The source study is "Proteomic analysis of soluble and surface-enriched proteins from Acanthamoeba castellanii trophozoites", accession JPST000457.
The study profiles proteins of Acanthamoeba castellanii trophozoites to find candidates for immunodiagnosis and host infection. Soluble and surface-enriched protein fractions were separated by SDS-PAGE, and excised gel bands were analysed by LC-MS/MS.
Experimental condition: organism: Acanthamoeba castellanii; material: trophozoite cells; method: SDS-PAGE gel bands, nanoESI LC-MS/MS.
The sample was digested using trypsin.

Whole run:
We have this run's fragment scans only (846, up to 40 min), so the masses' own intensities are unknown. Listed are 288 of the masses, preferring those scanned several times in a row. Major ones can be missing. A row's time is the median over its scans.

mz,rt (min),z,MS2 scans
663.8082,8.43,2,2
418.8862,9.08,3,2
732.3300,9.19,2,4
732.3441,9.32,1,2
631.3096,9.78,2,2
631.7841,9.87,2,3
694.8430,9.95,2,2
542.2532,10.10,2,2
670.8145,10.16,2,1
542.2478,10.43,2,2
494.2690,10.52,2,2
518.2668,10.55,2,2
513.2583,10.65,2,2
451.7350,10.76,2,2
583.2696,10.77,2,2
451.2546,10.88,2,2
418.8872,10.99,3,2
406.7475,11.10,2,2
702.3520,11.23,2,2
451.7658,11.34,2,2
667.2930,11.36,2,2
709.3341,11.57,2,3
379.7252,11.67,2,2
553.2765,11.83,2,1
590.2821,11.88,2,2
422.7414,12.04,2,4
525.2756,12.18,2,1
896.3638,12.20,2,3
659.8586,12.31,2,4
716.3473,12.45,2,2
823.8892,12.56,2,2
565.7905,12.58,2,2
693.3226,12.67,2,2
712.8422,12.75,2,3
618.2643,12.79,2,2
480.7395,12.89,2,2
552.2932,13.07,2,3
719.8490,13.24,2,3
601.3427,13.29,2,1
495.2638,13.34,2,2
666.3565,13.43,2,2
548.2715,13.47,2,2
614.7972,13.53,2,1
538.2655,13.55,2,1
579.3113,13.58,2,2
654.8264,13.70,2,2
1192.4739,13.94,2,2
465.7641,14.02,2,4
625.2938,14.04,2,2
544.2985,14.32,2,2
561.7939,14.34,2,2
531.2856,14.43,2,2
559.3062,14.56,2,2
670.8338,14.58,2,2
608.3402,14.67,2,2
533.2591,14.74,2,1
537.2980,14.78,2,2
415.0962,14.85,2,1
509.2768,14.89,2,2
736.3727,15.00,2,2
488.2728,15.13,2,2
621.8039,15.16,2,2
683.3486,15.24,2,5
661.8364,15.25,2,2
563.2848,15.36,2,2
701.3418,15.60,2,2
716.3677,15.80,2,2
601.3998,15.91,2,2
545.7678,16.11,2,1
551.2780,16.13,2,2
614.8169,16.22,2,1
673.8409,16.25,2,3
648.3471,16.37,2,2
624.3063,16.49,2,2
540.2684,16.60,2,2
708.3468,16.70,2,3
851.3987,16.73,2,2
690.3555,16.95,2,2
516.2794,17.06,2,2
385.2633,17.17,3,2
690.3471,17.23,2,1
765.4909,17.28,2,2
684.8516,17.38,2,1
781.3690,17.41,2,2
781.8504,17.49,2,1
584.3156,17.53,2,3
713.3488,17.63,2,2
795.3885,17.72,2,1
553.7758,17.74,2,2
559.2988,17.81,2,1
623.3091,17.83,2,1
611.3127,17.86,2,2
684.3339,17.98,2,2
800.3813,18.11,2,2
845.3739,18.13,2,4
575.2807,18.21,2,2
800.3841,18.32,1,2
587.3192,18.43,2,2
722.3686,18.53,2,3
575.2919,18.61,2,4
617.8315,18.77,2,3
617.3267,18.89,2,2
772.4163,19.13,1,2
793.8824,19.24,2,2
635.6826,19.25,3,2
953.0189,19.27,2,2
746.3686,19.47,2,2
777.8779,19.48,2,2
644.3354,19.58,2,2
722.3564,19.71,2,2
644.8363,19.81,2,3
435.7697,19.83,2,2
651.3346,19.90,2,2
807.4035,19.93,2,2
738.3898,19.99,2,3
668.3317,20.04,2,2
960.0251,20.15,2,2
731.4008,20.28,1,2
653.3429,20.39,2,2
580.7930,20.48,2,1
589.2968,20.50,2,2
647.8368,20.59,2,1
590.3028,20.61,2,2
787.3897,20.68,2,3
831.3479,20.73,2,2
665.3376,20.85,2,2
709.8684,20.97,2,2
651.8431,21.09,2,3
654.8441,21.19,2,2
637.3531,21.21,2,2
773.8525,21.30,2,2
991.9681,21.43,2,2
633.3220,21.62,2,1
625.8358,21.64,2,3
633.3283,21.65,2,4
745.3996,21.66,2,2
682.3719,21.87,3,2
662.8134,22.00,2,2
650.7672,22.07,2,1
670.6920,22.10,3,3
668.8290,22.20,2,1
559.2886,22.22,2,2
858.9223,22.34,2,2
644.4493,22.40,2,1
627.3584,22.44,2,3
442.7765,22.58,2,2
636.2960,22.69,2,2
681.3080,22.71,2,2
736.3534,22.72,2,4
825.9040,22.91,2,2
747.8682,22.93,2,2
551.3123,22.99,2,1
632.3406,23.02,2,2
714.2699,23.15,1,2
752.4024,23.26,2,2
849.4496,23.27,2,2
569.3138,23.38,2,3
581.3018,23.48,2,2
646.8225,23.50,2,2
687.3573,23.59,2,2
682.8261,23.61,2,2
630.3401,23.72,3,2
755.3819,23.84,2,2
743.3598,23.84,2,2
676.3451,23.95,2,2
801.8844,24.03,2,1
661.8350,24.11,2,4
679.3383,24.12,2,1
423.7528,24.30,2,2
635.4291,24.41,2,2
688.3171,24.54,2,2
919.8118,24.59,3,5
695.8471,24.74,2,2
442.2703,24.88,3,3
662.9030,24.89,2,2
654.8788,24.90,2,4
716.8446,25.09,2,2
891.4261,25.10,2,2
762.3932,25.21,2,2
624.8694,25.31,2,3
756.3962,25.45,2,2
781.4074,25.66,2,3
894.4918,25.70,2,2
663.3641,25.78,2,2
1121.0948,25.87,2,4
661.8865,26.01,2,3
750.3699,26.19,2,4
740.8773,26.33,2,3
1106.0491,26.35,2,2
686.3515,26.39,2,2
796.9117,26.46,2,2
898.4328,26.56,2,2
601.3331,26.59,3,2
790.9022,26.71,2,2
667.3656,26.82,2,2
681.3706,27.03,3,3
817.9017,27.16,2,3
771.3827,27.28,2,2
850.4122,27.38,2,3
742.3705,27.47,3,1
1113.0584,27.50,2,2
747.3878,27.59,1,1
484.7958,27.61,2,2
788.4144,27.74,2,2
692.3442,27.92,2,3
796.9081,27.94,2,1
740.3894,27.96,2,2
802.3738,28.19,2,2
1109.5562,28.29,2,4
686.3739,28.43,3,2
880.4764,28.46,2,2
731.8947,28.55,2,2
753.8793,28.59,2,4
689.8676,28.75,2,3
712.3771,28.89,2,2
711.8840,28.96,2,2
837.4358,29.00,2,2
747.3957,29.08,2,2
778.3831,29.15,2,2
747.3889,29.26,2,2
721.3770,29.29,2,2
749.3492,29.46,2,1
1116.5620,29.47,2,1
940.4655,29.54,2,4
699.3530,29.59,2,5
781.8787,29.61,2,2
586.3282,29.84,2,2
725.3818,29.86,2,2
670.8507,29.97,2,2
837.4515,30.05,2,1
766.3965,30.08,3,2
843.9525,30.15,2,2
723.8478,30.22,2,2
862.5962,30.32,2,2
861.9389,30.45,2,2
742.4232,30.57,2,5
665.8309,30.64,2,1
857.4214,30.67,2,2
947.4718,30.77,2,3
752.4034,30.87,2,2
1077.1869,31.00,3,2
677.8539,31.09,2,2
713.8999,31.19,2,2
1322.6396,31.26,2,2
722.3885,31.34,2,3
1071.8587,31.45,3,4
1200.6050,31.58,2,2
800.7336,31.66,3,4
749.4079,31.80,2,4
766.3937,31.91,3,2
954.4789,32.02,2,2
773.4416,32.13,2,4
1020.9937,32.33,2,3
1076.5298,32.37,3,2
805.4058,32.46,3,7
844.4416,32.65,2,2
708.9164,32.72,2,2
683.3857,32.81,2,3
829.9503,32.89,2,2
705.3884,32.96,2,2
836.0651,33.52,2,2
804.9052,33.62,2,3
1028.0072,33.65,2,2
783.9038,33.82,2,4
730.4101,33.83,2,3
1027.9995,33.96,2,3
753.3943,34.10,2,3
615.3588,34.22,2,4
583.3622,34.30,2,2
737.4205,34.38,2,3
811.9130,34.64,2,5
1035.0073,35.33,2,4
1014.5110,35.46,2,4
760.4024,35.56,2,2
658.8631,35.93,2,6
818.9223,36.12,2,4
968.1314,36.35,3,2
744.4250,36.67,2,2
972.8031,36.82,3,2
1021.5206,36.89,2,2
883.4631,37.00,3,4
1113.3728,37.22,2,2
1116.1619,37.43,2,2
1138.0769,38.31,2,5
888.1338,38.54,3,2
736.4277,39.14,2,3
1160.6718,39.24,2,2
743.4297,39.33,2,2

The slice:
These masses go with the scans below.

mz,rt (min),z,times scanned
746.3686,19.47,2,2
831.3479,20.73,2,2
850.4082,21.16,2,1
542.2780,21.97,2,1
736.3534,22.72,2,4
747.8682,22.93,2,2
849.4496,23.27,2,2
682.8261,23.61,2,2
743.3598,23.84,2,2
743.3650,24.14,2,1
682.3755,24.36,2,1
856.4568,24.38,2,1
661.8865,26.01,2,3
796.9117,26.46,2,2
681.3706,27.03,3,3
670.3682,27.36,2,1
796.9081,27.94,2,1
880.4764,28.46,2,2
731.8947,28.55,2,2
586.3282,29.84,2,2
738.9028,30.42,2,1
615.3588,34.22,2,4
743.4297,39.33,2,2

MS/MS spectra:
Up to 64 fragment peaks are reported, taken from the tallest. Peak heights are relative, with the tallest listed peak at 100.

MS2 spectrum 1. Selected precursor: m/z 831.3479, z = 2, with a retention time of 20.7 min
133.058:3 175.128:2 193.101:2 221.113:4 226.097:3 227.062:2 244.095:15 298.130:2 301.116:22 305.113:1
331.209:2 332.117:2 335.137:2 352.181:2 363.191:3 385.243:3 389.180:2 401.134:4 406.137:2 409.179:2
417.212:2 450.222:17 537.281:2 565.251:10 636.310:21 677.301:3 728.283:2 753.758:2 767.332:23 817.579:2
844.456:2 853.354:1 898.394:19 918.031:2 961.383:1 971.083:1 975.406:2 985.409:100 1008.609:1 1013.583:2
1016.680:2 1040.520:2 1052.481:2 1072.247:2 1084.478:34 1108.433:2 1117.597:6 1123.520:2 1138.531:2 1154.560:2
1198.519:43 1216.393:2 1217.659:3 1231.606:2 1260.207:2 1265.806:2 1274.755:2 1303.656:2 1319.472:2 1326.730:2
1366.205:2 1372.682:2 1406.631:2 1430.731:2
Matched peaks: 450.222 y4, 565.251 y5, 767.332 y7, 985.409 y9, 1084.478 y10, 1198.519 y11, 244.095 b2, 301.116 b3, 677.301 b6, 227.062 b2-NH3, 335.137 int. GYN
Rank 1: DQGYNVSMMADSTSR
Match confidence: 98%

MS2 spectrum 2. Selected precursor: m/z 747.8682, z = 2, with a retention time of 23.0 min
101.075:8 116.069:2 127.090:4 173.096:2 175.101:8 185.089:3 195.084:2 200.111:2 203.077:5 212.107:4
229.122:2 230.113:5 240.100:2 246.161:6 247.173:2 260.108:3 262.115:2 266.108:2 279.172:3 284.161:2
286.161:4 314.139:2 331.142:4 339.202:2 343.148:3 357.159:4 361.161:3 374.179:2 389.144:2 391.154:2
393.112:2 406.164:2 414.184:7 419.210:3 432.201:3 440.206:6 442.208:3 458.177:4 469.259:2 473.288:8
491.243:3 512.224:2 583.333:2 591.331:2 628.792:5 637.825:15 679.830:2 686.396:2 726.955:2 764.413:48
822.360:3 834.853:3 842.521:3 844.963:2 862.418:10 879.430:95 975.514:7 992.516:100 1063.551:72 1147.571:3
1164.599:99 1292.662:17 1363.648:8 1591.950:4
Matched peaks: 473.288 y4, 879.430 y7, 992.516 y8, 1063.551 y9, 1164.599 y10, 1292.662 y11, 331.142 b3, 1147.571 y10-NH3, 637.825 y11-H2O++, 414.184 b4-H2O, 230.113 int. QT, 260.108 int. MQ
Rank 1: AMQTALD[+14.0157]NYNIAR
Match confidence: 55%

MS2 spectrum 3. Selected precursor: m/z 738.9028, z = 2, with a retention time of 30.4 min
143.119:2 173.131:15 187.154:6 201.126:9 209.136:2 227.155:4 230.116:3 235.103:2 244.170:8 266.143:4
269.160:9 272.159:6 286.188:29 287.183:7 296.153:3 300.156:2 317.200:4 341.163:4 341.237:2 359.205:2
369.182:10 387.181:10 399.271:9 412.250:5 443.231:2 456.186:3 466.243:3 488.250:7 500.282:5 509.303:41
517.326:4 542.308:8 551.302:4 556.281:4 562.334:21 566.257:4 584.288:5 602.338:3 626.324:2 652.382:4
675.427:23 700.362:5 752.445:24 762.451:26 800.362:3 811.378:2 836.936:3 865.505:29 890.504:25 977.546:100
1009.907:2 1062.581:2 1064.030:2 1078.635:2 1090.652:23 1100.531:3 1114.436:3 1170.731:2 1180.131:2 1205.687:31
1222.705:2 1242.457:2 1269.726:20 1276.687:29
Matched peaks: 286.188 y2, 399.271 y3, 562.334 y4, 675.427 y5, 762.451 y6, 890.504 y7, 977.546 y8, 1276.687 y11, 201.126 b2, 272.159 b3, 387.181 b4, 269.160 y2-NH3, 369.182 b4-H2O, 173.131 a2, 244.170 a3, 300.156 int. IAD
Rank 1: SIADLSQSIYIPR[+14.0157]
Match confidence: 90%

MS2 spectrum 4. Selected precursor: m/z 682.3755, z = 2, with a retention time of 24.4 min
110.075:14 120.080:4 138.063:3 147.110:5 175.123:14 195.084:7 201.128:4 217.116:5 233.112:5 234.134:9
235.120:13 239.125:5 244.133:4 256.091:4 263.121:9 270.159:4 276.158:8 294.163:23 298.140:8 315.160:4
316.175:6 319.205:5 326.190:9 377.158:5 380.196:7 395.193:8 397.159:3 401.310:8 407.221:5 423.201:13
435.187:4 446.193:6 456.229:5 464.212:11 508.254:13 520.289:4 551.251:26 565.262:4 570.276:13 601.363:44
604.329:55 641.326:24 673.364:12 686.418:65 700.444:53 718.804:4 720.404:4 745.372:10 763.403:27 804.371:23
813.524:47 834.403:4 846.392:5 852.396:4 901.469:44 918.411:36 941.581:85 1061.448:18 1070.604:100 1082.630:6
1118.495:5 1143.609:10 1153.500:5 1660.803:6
Matched peaks: 601.363 y5, 700.444 y6, 813.524 y7, 941.581 y8, 1070.604 y9, 423.201 b4, 551.251 b5, 763.403 b7, 508.254 int. HEQL
Rank 1: VGHEQLVGE[+14.0157]IIR
Match confidence: 35%

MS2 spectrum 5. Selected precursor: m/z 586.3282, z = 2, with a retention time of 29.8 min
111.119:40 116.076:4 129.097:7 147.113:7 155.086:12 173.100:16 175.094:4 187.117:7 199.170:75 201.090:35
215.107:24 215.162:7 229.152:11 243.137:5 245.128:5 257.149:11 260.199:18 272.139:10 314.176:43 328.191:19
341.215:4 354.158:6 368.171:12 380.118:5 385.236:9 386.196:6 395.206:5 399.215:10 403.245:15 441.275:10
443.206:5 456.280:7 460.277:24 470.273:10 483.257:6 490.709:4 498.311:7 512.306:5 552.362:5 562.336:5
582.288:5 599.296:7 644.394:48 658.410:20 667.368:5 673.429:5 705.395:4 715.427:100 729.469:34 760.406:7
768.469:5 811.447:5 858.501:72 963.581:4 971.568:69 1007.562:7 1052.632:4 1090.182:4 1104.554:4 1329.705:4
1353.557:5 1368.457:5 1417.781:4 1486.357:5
Matched peaks: 147.113 y1, 260.199 y2, 460.277 y4, 644.394 y6, 715.427 y7, 858.501 y8, 971.568 y9, 201.090 b2, 314.176 b3, 599.296 b6, 243.137 int. EL, 257.149 int. LE[+14.0157], 386.196 int. ELE[+14.0157]
Rank 1: AELE[+14.0157]AALAELK
Match confidence: 90%

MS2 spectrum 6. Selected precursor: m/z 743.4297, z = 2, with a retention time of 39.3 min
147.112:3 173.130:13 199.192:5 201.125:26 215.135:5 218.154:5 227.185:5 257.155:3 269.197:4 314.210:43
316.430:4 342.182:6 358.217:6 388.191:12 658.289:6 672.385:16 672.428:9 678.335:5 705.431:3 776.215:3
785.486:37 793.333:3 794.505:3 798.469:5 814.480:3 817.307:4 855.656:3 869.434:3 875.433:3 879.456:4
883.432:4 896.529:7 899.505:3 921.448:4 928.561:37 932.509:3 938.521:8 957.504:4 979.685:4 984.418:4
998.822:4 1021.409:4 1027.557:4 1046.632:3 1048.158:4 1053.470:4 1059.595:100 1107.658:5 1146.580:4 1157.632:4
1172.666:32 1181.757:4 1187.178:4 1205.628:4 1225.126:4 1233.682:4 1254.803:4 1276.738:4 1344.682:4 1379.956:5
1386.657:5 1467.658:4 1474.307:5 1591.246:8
Matched peaks: 147.112 y1, 218.154 y2, 785.486 y7, 928.561 y8, 1059.595 y9, 1172.666 y10, 201.125 b2, 314.210 b3, 814.480 b7, 173.130 a2, 342.182 int. INN, 358.217 int. LIM, 388.191 int. IME[+14.0157]
Rank 1: TVLIME[+14.0157]LINNIAK
Match confidence: 90%

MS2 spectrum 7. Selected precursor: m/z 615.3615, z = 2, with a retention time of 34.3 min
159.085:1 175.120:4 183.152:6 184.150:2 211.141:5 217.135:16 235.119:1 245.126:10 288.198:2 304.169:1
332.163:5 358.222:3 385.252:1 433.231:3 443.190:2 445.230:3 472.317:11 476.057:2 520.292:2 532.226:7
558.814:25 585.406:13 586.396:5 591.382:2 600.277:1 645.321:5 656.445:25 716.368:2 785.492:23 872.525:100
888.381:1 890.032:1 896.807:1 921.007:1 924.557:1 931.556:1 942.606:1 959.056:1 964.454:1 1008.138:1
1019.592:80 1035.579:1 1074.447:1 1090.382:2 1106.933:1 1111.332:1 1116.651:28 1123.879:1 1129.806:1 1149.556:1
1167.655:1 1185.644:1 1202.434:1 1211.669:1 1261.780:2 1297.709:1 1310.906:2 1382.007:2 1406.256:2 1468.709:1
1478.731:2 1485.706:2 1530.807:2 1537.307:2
Matched peaks: nothing assigned
Rank 1: none found

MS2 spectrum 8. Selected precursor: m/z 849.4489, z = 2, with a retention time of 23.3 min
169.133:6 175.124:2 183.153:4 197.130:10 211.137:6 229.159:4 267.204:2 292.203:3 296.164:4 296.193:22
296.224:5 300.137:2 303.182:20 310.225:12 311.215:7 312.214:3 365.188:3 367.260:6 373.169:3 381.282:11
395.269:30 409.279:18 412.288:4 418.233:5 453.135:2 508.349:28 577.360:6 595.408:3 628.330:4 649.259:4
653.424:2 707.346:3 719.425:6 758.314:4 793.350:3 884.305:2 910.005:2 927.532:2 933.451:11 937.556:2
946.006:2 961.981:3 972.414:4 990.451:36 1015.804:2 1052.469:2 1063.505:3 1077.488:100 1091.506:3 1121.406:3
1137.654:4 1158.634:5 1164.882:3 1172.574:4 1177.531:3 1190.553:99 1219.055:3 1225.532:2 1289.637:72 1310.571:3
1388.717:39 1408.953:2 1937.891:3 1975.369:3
Matched peaks: 303.182 y2, 990.451 y9, 1077.488 y10, 1190.553 y11, 1289.637 y12, 1388.717 y13, 409.279 b4, 508.349 b5, 1172.574 y11-H2O, 292.203 b3-H2O, 169.133 int. PV-CO, 197.130 int. PV, 395.269 int. PVVV
Rank 1: IPVVVISGSPTTEDQR
Match confidence: 90%

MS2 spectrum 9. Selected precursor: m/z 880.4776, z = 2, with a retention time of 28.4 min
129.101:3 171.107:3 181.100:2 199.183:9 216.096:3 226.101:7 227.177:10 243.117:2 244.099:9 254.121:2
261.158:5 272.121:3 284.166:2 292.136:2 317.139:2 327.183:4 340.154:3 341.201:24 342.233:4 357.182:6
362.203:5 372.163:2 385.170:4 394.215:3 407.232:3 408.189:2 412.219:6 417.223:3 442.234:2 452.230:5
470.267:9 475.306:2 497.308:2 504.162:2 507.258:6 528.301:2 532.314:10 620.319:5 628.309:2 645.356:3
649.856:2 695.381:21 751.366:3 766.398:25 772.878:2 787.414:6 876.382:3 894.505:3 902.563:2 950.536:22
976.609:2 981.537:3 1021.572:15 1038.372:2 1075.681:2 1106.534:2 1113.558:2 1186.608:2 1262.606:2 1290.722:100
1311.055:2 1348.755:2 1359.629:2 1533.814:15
Matched peaks: 261.158 y2, 362.203 y3, 532.314 y5, 695.381 y6, 766.398 y7, 950.536 y9, 1021.572 y10, 1290.722 y13, 1533.814 y15, 227.177 b2, 470.267 b4, 199.183 a2, 357.182 int. INE
Rank 1: IINEPTAAALAYGLTNK
Match confidence: 99%

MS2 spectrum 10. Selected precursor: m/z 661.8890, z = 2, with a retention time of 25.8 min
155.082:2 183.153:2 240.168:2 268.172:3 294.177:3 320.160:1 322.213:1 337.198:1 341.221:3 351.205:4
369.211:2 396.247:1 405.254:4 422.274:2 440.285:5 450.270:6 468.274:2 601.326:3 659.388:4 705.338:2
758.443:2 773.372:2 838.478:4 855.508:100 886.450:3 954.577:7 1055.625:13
Matched peaks: 659.388 y7, 758.443 y8, 855.508 y9, 954.577 y10, 1055.625 y11, 155.082 b2, 369.211 b4, 838.478 y9-NH3, 351.205 b4-H2O, 450.270 b5-H2O, 240.168 a3, 341.221 a4
Rank 1: GPITVPVGAATLGR[+14.0157]
Match confidence: 35%

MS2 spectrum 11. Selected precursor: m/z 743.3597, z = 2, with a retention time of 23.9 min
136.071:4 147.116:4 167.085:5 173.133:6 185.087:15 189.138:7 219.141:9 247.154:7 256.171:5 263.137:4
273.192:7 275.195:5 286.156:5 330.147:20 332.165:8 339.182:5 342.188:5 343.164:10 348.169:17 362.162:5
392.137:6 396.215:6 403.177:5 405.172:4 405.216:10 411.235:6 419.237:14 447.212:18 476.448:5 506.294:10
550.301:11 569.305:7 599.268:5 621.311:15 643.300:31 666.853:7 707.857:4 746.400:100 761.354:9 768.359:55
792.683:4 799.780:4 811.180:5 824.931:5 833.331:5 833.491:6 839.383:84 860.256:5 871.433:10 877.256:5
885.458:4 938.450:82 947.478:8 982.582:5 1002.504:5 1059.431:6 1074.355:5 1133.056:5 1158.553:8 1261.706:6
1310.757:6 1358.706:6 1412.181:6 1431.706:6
Matched peaks: 839.383 y7, 938.450 y8, 643.300 y11++
Rank 1: VTPSYVAFTDSE[+14.0157]R
Match confidence: 40%
Lower-ranked matches: VTPSYVAFTDTER [25%]; VTPSYVAFTDSER[+14.0157] [20%]

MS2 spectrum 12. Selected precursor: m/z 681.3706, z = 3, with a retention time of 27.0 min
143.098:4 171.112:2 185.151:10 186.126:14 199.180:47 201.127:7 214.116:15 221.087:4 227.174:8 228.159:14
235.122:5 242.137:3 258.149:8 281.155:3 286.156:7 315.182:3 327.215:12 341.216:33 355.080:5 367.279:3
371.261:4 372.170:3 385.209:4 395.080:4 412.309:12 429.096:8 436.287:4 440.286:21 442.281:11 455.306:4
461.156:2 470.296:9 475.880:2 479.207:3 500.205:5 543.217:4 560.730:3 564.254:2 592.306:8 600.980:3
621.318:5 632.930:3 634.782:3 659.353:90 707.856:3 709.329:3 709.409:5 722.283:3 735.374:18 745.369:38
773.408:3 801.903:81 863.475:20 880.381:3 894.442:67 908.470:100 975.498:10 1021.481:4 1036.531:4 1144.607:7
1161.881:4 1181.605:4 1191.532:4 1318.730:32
Matched peaks: nothing assigned
Rank 1: no peptide assigned

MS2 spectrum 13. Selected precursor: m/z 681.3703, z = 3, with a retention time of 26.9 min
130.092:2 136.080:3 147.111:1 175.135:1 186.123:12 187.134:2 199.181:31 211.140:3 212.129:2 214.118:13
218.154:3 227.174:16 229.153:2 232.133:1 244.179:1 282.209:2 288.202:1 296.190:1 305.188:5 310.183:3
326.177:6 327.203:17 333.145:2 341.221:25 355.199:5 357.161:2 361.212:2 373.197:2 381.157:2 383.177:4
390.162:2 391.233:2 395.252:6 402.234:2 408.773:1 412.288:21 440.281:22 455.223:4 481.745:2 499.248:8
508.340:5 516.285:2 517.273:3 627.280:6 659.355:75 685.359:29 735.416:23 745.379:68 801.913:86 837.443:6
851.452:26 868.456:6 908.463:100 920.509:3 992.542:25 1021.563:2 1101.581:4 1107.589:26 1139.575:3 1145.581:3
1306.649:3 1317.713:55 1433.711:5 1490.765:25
Matched peaks: nothing assigned
Rank 1: none found

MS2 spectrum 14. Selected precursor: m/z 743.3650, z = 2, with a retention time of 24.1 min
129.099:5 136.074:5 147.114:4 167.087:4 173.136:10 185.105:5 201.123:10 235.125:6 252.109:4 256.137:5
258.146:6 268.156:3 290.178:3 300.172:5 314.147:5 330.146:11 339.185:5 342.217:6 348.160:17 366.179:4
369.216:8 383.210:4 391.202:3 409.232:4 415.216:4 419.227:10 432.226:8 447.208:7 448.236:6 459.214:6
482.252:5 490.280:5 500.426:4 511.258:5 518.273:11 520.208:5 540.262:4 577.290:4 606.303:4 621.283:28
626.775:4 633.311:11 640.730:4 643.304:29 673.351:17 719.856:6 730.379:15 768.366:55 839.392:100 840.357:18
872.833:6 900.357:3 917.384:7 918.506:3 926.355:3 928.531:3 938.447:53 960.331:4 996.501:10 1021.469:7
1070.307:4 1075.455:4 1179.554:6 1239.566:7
Matched peaks: nothing assigned
Rank 1: no peptide assigned

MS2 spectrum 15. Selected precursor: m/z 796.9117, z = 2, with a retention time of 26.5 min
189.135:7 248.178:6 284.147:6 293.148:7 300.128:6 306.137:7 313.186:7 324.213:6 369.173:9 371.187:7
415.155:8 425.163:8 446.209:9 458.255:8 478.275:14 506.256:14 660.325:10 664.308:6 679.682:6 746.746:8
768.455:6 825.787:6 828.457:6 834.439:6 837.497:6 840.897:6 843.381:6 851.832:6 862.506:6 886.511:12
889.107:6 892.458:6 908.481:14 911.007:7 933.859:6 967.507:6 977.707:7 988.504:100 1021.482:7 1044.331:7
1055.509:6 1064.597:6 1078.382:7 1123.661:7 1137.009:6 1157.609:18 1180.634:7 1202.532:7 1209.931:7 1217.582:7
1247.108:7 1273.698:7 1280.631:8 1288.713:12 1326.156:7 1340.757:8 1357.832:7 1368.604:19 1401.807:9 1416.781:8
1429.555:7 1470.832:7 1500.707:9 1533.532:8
Matched peaks: 189.135 y1, 988.504 y9, 506.256 b5
Rank 1: TSFGIVPIENSTTGR[+14.0157]
Match confidence: 20%
Lower-ranked matches: TSFGIVPIE[+14.0157]NSTTGR [15%]
Too few site-determining ions to place the modification firmly.

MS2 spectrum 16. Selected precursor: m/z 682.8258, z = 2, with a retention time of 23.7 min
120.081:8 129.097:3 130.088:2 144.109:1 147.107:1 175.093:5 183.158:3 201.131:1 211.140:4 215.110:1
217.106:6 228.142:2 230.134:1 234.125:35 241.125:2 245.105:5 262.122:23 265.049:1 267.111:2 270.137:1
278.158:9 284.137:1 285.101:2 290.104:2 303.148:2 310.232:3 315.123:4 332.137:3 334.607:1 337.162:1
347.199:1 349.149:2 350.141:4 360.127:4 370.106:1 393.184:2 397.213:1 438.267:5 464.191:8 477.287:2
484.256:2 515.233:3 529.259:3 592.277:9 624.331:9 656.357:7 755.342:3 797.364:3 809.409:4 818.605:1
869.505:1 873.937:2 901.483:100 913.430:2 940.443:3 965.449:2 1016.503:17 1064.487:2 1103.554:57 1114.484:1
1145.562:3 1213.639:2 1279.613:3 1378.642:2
Matched peaks: 278.158 y2, 393.184 y3, 592.277 y5, 901.483 y8, 1016.503 y9, 1103.554 y10, 262.122 b2, 349.149 b3, 130.088 y1-NH3, 234.125 a2, 120.081 immonium F
Rank 1: NFSDPIVQADMK
Match confidence: 95%

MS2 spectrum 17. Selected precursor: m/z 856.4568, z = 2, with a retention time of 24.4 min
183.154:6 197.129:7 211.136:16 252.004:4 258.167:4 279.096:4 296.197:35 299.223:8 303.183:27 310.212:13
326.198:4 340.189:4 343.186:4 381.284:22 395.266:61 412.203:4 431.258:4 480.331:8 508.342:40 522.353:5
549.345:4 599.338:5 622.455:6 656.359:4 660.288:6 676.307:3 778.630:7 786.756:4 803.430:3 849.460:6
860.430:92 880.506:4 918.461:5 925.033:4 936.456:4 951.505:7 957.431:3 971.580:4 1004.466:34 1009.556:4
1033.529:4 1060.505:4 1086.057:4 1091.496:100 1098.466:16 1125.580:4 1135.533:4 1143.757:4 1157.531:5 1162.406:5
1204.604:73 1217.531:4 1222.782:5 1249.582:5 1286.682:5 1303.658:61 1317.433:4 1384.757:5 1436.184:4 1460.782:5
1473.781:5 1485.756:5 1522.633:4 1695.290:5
Matched peaks: nothing assigned
Rank 1: unidentified

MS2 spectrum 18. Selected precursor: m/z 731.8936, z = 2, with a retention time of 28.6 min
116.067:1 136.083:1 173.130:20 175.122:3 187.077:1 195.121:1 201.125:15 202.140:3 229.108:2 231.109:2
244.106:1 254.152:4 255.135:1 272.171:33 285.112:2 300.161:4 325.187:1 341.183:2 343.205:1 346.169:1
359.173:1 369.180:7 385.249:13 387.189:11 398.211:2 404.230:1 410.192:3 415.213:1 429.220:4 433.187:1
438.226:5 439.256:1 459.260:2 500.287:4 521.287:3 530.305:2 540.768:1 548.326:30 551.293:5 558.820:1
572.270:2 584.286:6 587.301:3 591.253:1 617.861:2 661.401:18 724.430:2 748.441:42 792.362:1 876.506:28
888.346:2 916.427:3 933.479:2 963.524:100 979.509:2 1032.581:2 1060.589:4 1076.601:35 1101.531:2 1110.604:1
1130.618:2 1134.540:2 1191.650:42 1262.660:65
Relative to scan 3, this peptide measures about 14.02 Da lighter. The peaks in common include that scan's b2 and b4. Moved by the same mass: scan 3's y2 to 272.171, y3 to 385.249, y4 to 548.326, y5 to 661.401, y6 to 748.441.
Matched peaks: 175.122 y1, 272.171 y2, 385.249 y3, 548.326 y4, 661.401 y5, 748.441 y6, 876.506 y7, 963.524 y8, 1076.601 y9, 1191.650 y10, 1262.660 y11, 201.125 b2, 387.189 b4, 587.301 b6, 530.305 y9-NH3++, 254.152 b3-H2O, 369.180 b4-H2O, 173.130 a2
Rank 1: SIADLSQSIYIPR
Match confidence: 99%

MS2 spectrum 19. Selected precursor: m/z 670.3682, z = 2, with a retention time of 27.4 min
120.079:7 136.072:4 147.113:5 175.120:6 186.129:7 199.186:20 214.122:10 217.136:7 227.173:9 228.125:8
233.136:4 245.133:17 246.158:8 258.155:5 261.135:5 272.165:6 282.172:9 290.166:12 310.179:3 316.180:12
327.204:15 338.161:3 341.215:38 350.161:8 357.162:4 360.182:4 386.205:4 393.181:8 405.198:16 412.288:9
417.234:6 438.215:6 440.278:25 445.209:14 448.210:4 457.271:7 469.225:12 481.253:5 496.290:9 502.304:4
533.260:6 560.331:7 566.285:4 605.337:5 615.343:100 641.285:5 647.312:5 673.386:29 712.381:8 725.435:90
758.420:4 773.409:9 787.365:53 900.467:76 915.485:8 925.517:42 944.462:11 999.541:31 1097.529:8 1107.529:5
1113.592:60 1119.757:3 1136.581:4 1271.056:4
Matched peaks: 147.113 y1, 290.166 y2, 405.198 y3, 615.343 y5, 900.467 y8, 999.541 y9, 1113.592 y10, 227.173 b2, 341.215 b3, 272.165 y2-H2O, 327.204 int. INV
Rank 1: IINVIGDPIDE[+14.0157]K
Match confidence: 90%

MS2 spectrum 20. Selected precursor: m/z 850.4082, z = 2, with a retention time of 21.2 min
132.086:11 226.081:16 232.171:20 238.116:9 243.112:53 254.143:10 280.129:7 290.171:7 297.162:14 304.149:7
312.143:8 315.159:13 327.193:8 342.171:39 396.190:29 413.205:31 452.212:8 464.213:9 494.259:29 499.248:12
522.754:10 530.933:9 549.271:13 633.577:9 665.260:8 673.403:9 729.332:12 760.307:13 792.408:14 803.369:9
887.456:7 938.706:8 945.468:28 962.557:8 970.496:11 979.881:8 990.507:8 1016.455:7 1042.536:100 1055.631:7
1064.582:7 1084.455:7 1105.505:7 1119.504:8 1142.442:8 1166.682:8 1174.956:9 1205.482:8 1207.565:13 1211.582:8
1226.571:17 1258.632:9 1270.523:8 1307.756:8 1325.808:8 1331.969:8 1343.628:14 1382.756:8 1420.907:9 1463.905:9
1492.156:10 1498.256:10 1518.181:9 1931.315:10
Matched peaks: nothing assigned
Rank 1: unidentified

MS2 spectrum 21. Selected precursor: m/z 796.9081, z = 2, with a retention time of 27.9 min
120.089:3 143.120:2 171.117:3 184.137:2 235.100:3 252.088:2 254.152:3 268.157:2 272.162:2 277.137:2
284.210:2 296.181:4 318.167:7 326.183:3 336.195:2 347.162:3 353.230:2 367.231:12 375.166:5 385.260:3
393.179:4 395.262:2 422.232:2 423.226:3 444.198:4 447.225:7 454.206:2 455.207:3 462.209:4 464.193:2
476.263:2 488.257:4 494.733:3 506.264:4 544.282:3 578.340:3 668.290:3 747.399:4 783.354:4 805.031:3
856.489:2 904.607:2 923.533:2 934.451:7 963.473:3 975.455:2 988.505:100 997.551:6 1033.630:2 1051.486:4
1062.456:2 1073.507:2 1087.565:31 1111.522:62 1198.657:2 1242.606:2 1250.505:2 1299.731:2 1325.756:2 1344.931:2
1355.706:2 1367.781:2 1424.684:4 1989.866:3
Matched peaks: nothing assigned
Rank 1: unassigned

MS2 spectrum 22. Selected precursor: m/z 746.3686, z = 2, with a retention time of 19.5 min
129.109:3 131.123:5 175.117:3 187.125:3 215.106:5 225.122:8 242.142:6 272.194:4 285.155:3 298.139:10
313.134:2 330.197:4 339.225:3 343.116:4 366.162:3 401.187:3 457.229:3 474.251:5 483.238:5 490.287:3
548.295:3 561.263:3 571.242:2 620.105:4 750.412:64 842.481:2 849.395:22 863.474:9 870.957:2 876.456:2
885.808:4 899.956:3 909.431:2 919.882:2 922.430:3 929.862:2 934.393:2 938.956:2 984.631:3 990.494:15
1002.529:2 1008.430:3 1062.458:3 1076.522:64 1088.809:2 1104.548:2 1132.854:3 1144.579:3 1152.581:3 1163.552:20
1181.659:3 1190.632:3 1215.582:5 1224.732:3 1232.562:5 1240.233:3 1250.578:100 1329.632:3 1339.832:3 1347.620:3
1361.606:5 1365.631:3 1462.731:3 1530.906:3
Matched peaks: 175.117 y1, 849.395 y7, 1076.522 y10, 1163.552 y11, 1250.578 y12, 1232.562 y12-H2O, 1361.606 y13-NH3, 225.122 b2-NH3
Rank 1: IQSSGGLSE[+14.0157]SEIDR
Match confidence: 15%
Lower-ranked matches: IQSSGGLSESE[+14.0157]IDR [15%]; IQSSGGLSESEID[+14.0157]R [10%]
Too few site-determining ions to place the modification firmly.

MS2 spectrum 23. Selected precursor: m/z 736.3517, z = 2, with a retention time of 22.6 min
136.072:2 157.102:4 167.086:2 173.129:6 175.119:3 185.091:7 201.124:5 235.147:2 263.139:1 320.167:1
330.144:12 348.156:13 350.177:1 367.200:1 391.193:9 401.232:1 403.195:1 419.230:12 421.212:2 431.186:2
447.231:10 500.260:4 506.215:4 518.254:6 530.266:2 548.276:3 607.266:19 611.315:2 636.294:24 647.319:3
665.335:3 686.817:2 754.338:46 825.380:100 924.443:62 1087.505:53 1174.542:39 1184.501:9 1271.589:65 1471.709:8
Matched peaks: 175.119 y1, 391.193 y3, 506.215 y4, 607.266 y5, 754.338 y6, 825.380 y7, 924.443 y8, 1087.505 y9, 1174.542 y10, 1271.589 y11, 636.294 y11++, 686.817 y12++, 201.124 b2, 548.276 b5, 367.200 b4-H2O, 530.266 b5-H2O, 173.129 a2, 1471.709 precursor, 185.091 int. PS, 263.139 int. YV, 330.144 int. PSY-H2O, 348.156 int. PSY, 419.230 int. VAFT, 421.212 int. SYVA
Rank 1: VTPSYVAFTDSER
Match confidence: 99%

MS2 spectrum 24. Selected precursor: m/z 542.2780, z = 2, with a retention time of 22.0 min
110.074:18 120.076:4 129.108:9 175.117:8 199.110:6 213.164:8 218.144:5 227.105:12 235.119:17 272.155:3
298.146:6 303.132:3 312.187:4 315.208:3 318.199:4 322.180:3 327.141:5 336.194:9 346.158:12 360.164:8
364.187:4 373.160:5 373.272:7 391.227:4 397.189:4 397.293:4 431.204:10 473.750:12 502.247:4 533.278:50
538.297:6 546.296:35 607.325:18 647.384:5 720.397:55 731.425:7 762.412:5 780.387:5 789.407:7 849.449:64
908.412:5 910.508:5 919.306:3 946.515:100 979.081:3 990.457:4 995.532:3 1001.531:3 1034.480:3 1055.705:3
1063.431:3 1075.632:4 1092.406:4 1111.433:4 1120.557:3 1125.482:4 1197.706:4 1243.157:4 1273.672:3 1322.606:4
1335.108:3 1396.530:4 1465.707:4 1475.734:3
Matched peaks: 175.117 y1, 607.325 y5, 720.397 y6, 849.449 y7, 946.515 y8, 473.750 y8++, 235.119 b2, 346.158 b3-H2O, 533.278 precursor-H2O++, 199.110 int. PE-CO, 227.105 int. PE
Rank 1: HPELAAE[+14.0157]FR
Match confidence: 85%

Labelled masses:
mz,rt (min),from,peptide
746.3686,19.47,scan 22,IQSSGGLSE[+14.0157]SEIDR (only a guess)
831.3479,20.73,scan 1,DQGYNVSMMADSTSR
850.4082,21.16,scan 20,unlabelled
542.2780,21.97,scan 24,HPELAAE[+14.0157]FR
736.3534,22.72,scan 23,VTPSYVAFTDSER
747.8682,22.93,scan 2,AMQTALD[+14.0157]NYNIAR (uncertain)
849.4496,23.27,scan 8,IPVVVISGSPTTEDQR
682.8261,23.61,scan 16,NFSDPIVQADMK
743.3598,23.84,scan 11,VTPSYVAFTDSE[+14.0157]R (only a guess)
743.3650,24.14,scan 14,unlabelled
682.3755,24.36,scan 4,VGHEQLVGE[+14.0157]IIR (only a guess)
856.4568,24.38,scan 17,unlabelled
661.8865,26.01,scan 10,GPITVPVGAATLGR[+14.0157] (only a guess)
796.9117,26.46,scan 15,TSFGIVPIENSTTGR[+14.0157] (only a guess)
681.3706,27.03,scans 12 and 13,unlabelled
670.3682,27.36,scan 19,IINVIGDPIDE[+14.0157]K
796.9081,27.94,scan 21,unlabelled
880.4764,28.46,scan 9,IINEPTAAALAYGLTNK
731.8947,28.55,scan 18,SIADLSQSIYIPR
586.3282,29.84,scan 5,AELE[+14.0157]AALAELK
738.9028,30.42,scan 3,SIADLSQSIYIPR[+14.0157]
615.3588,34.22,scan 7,unlabelled
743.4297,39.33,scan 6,TVLIME[+14.0157]LINNIAK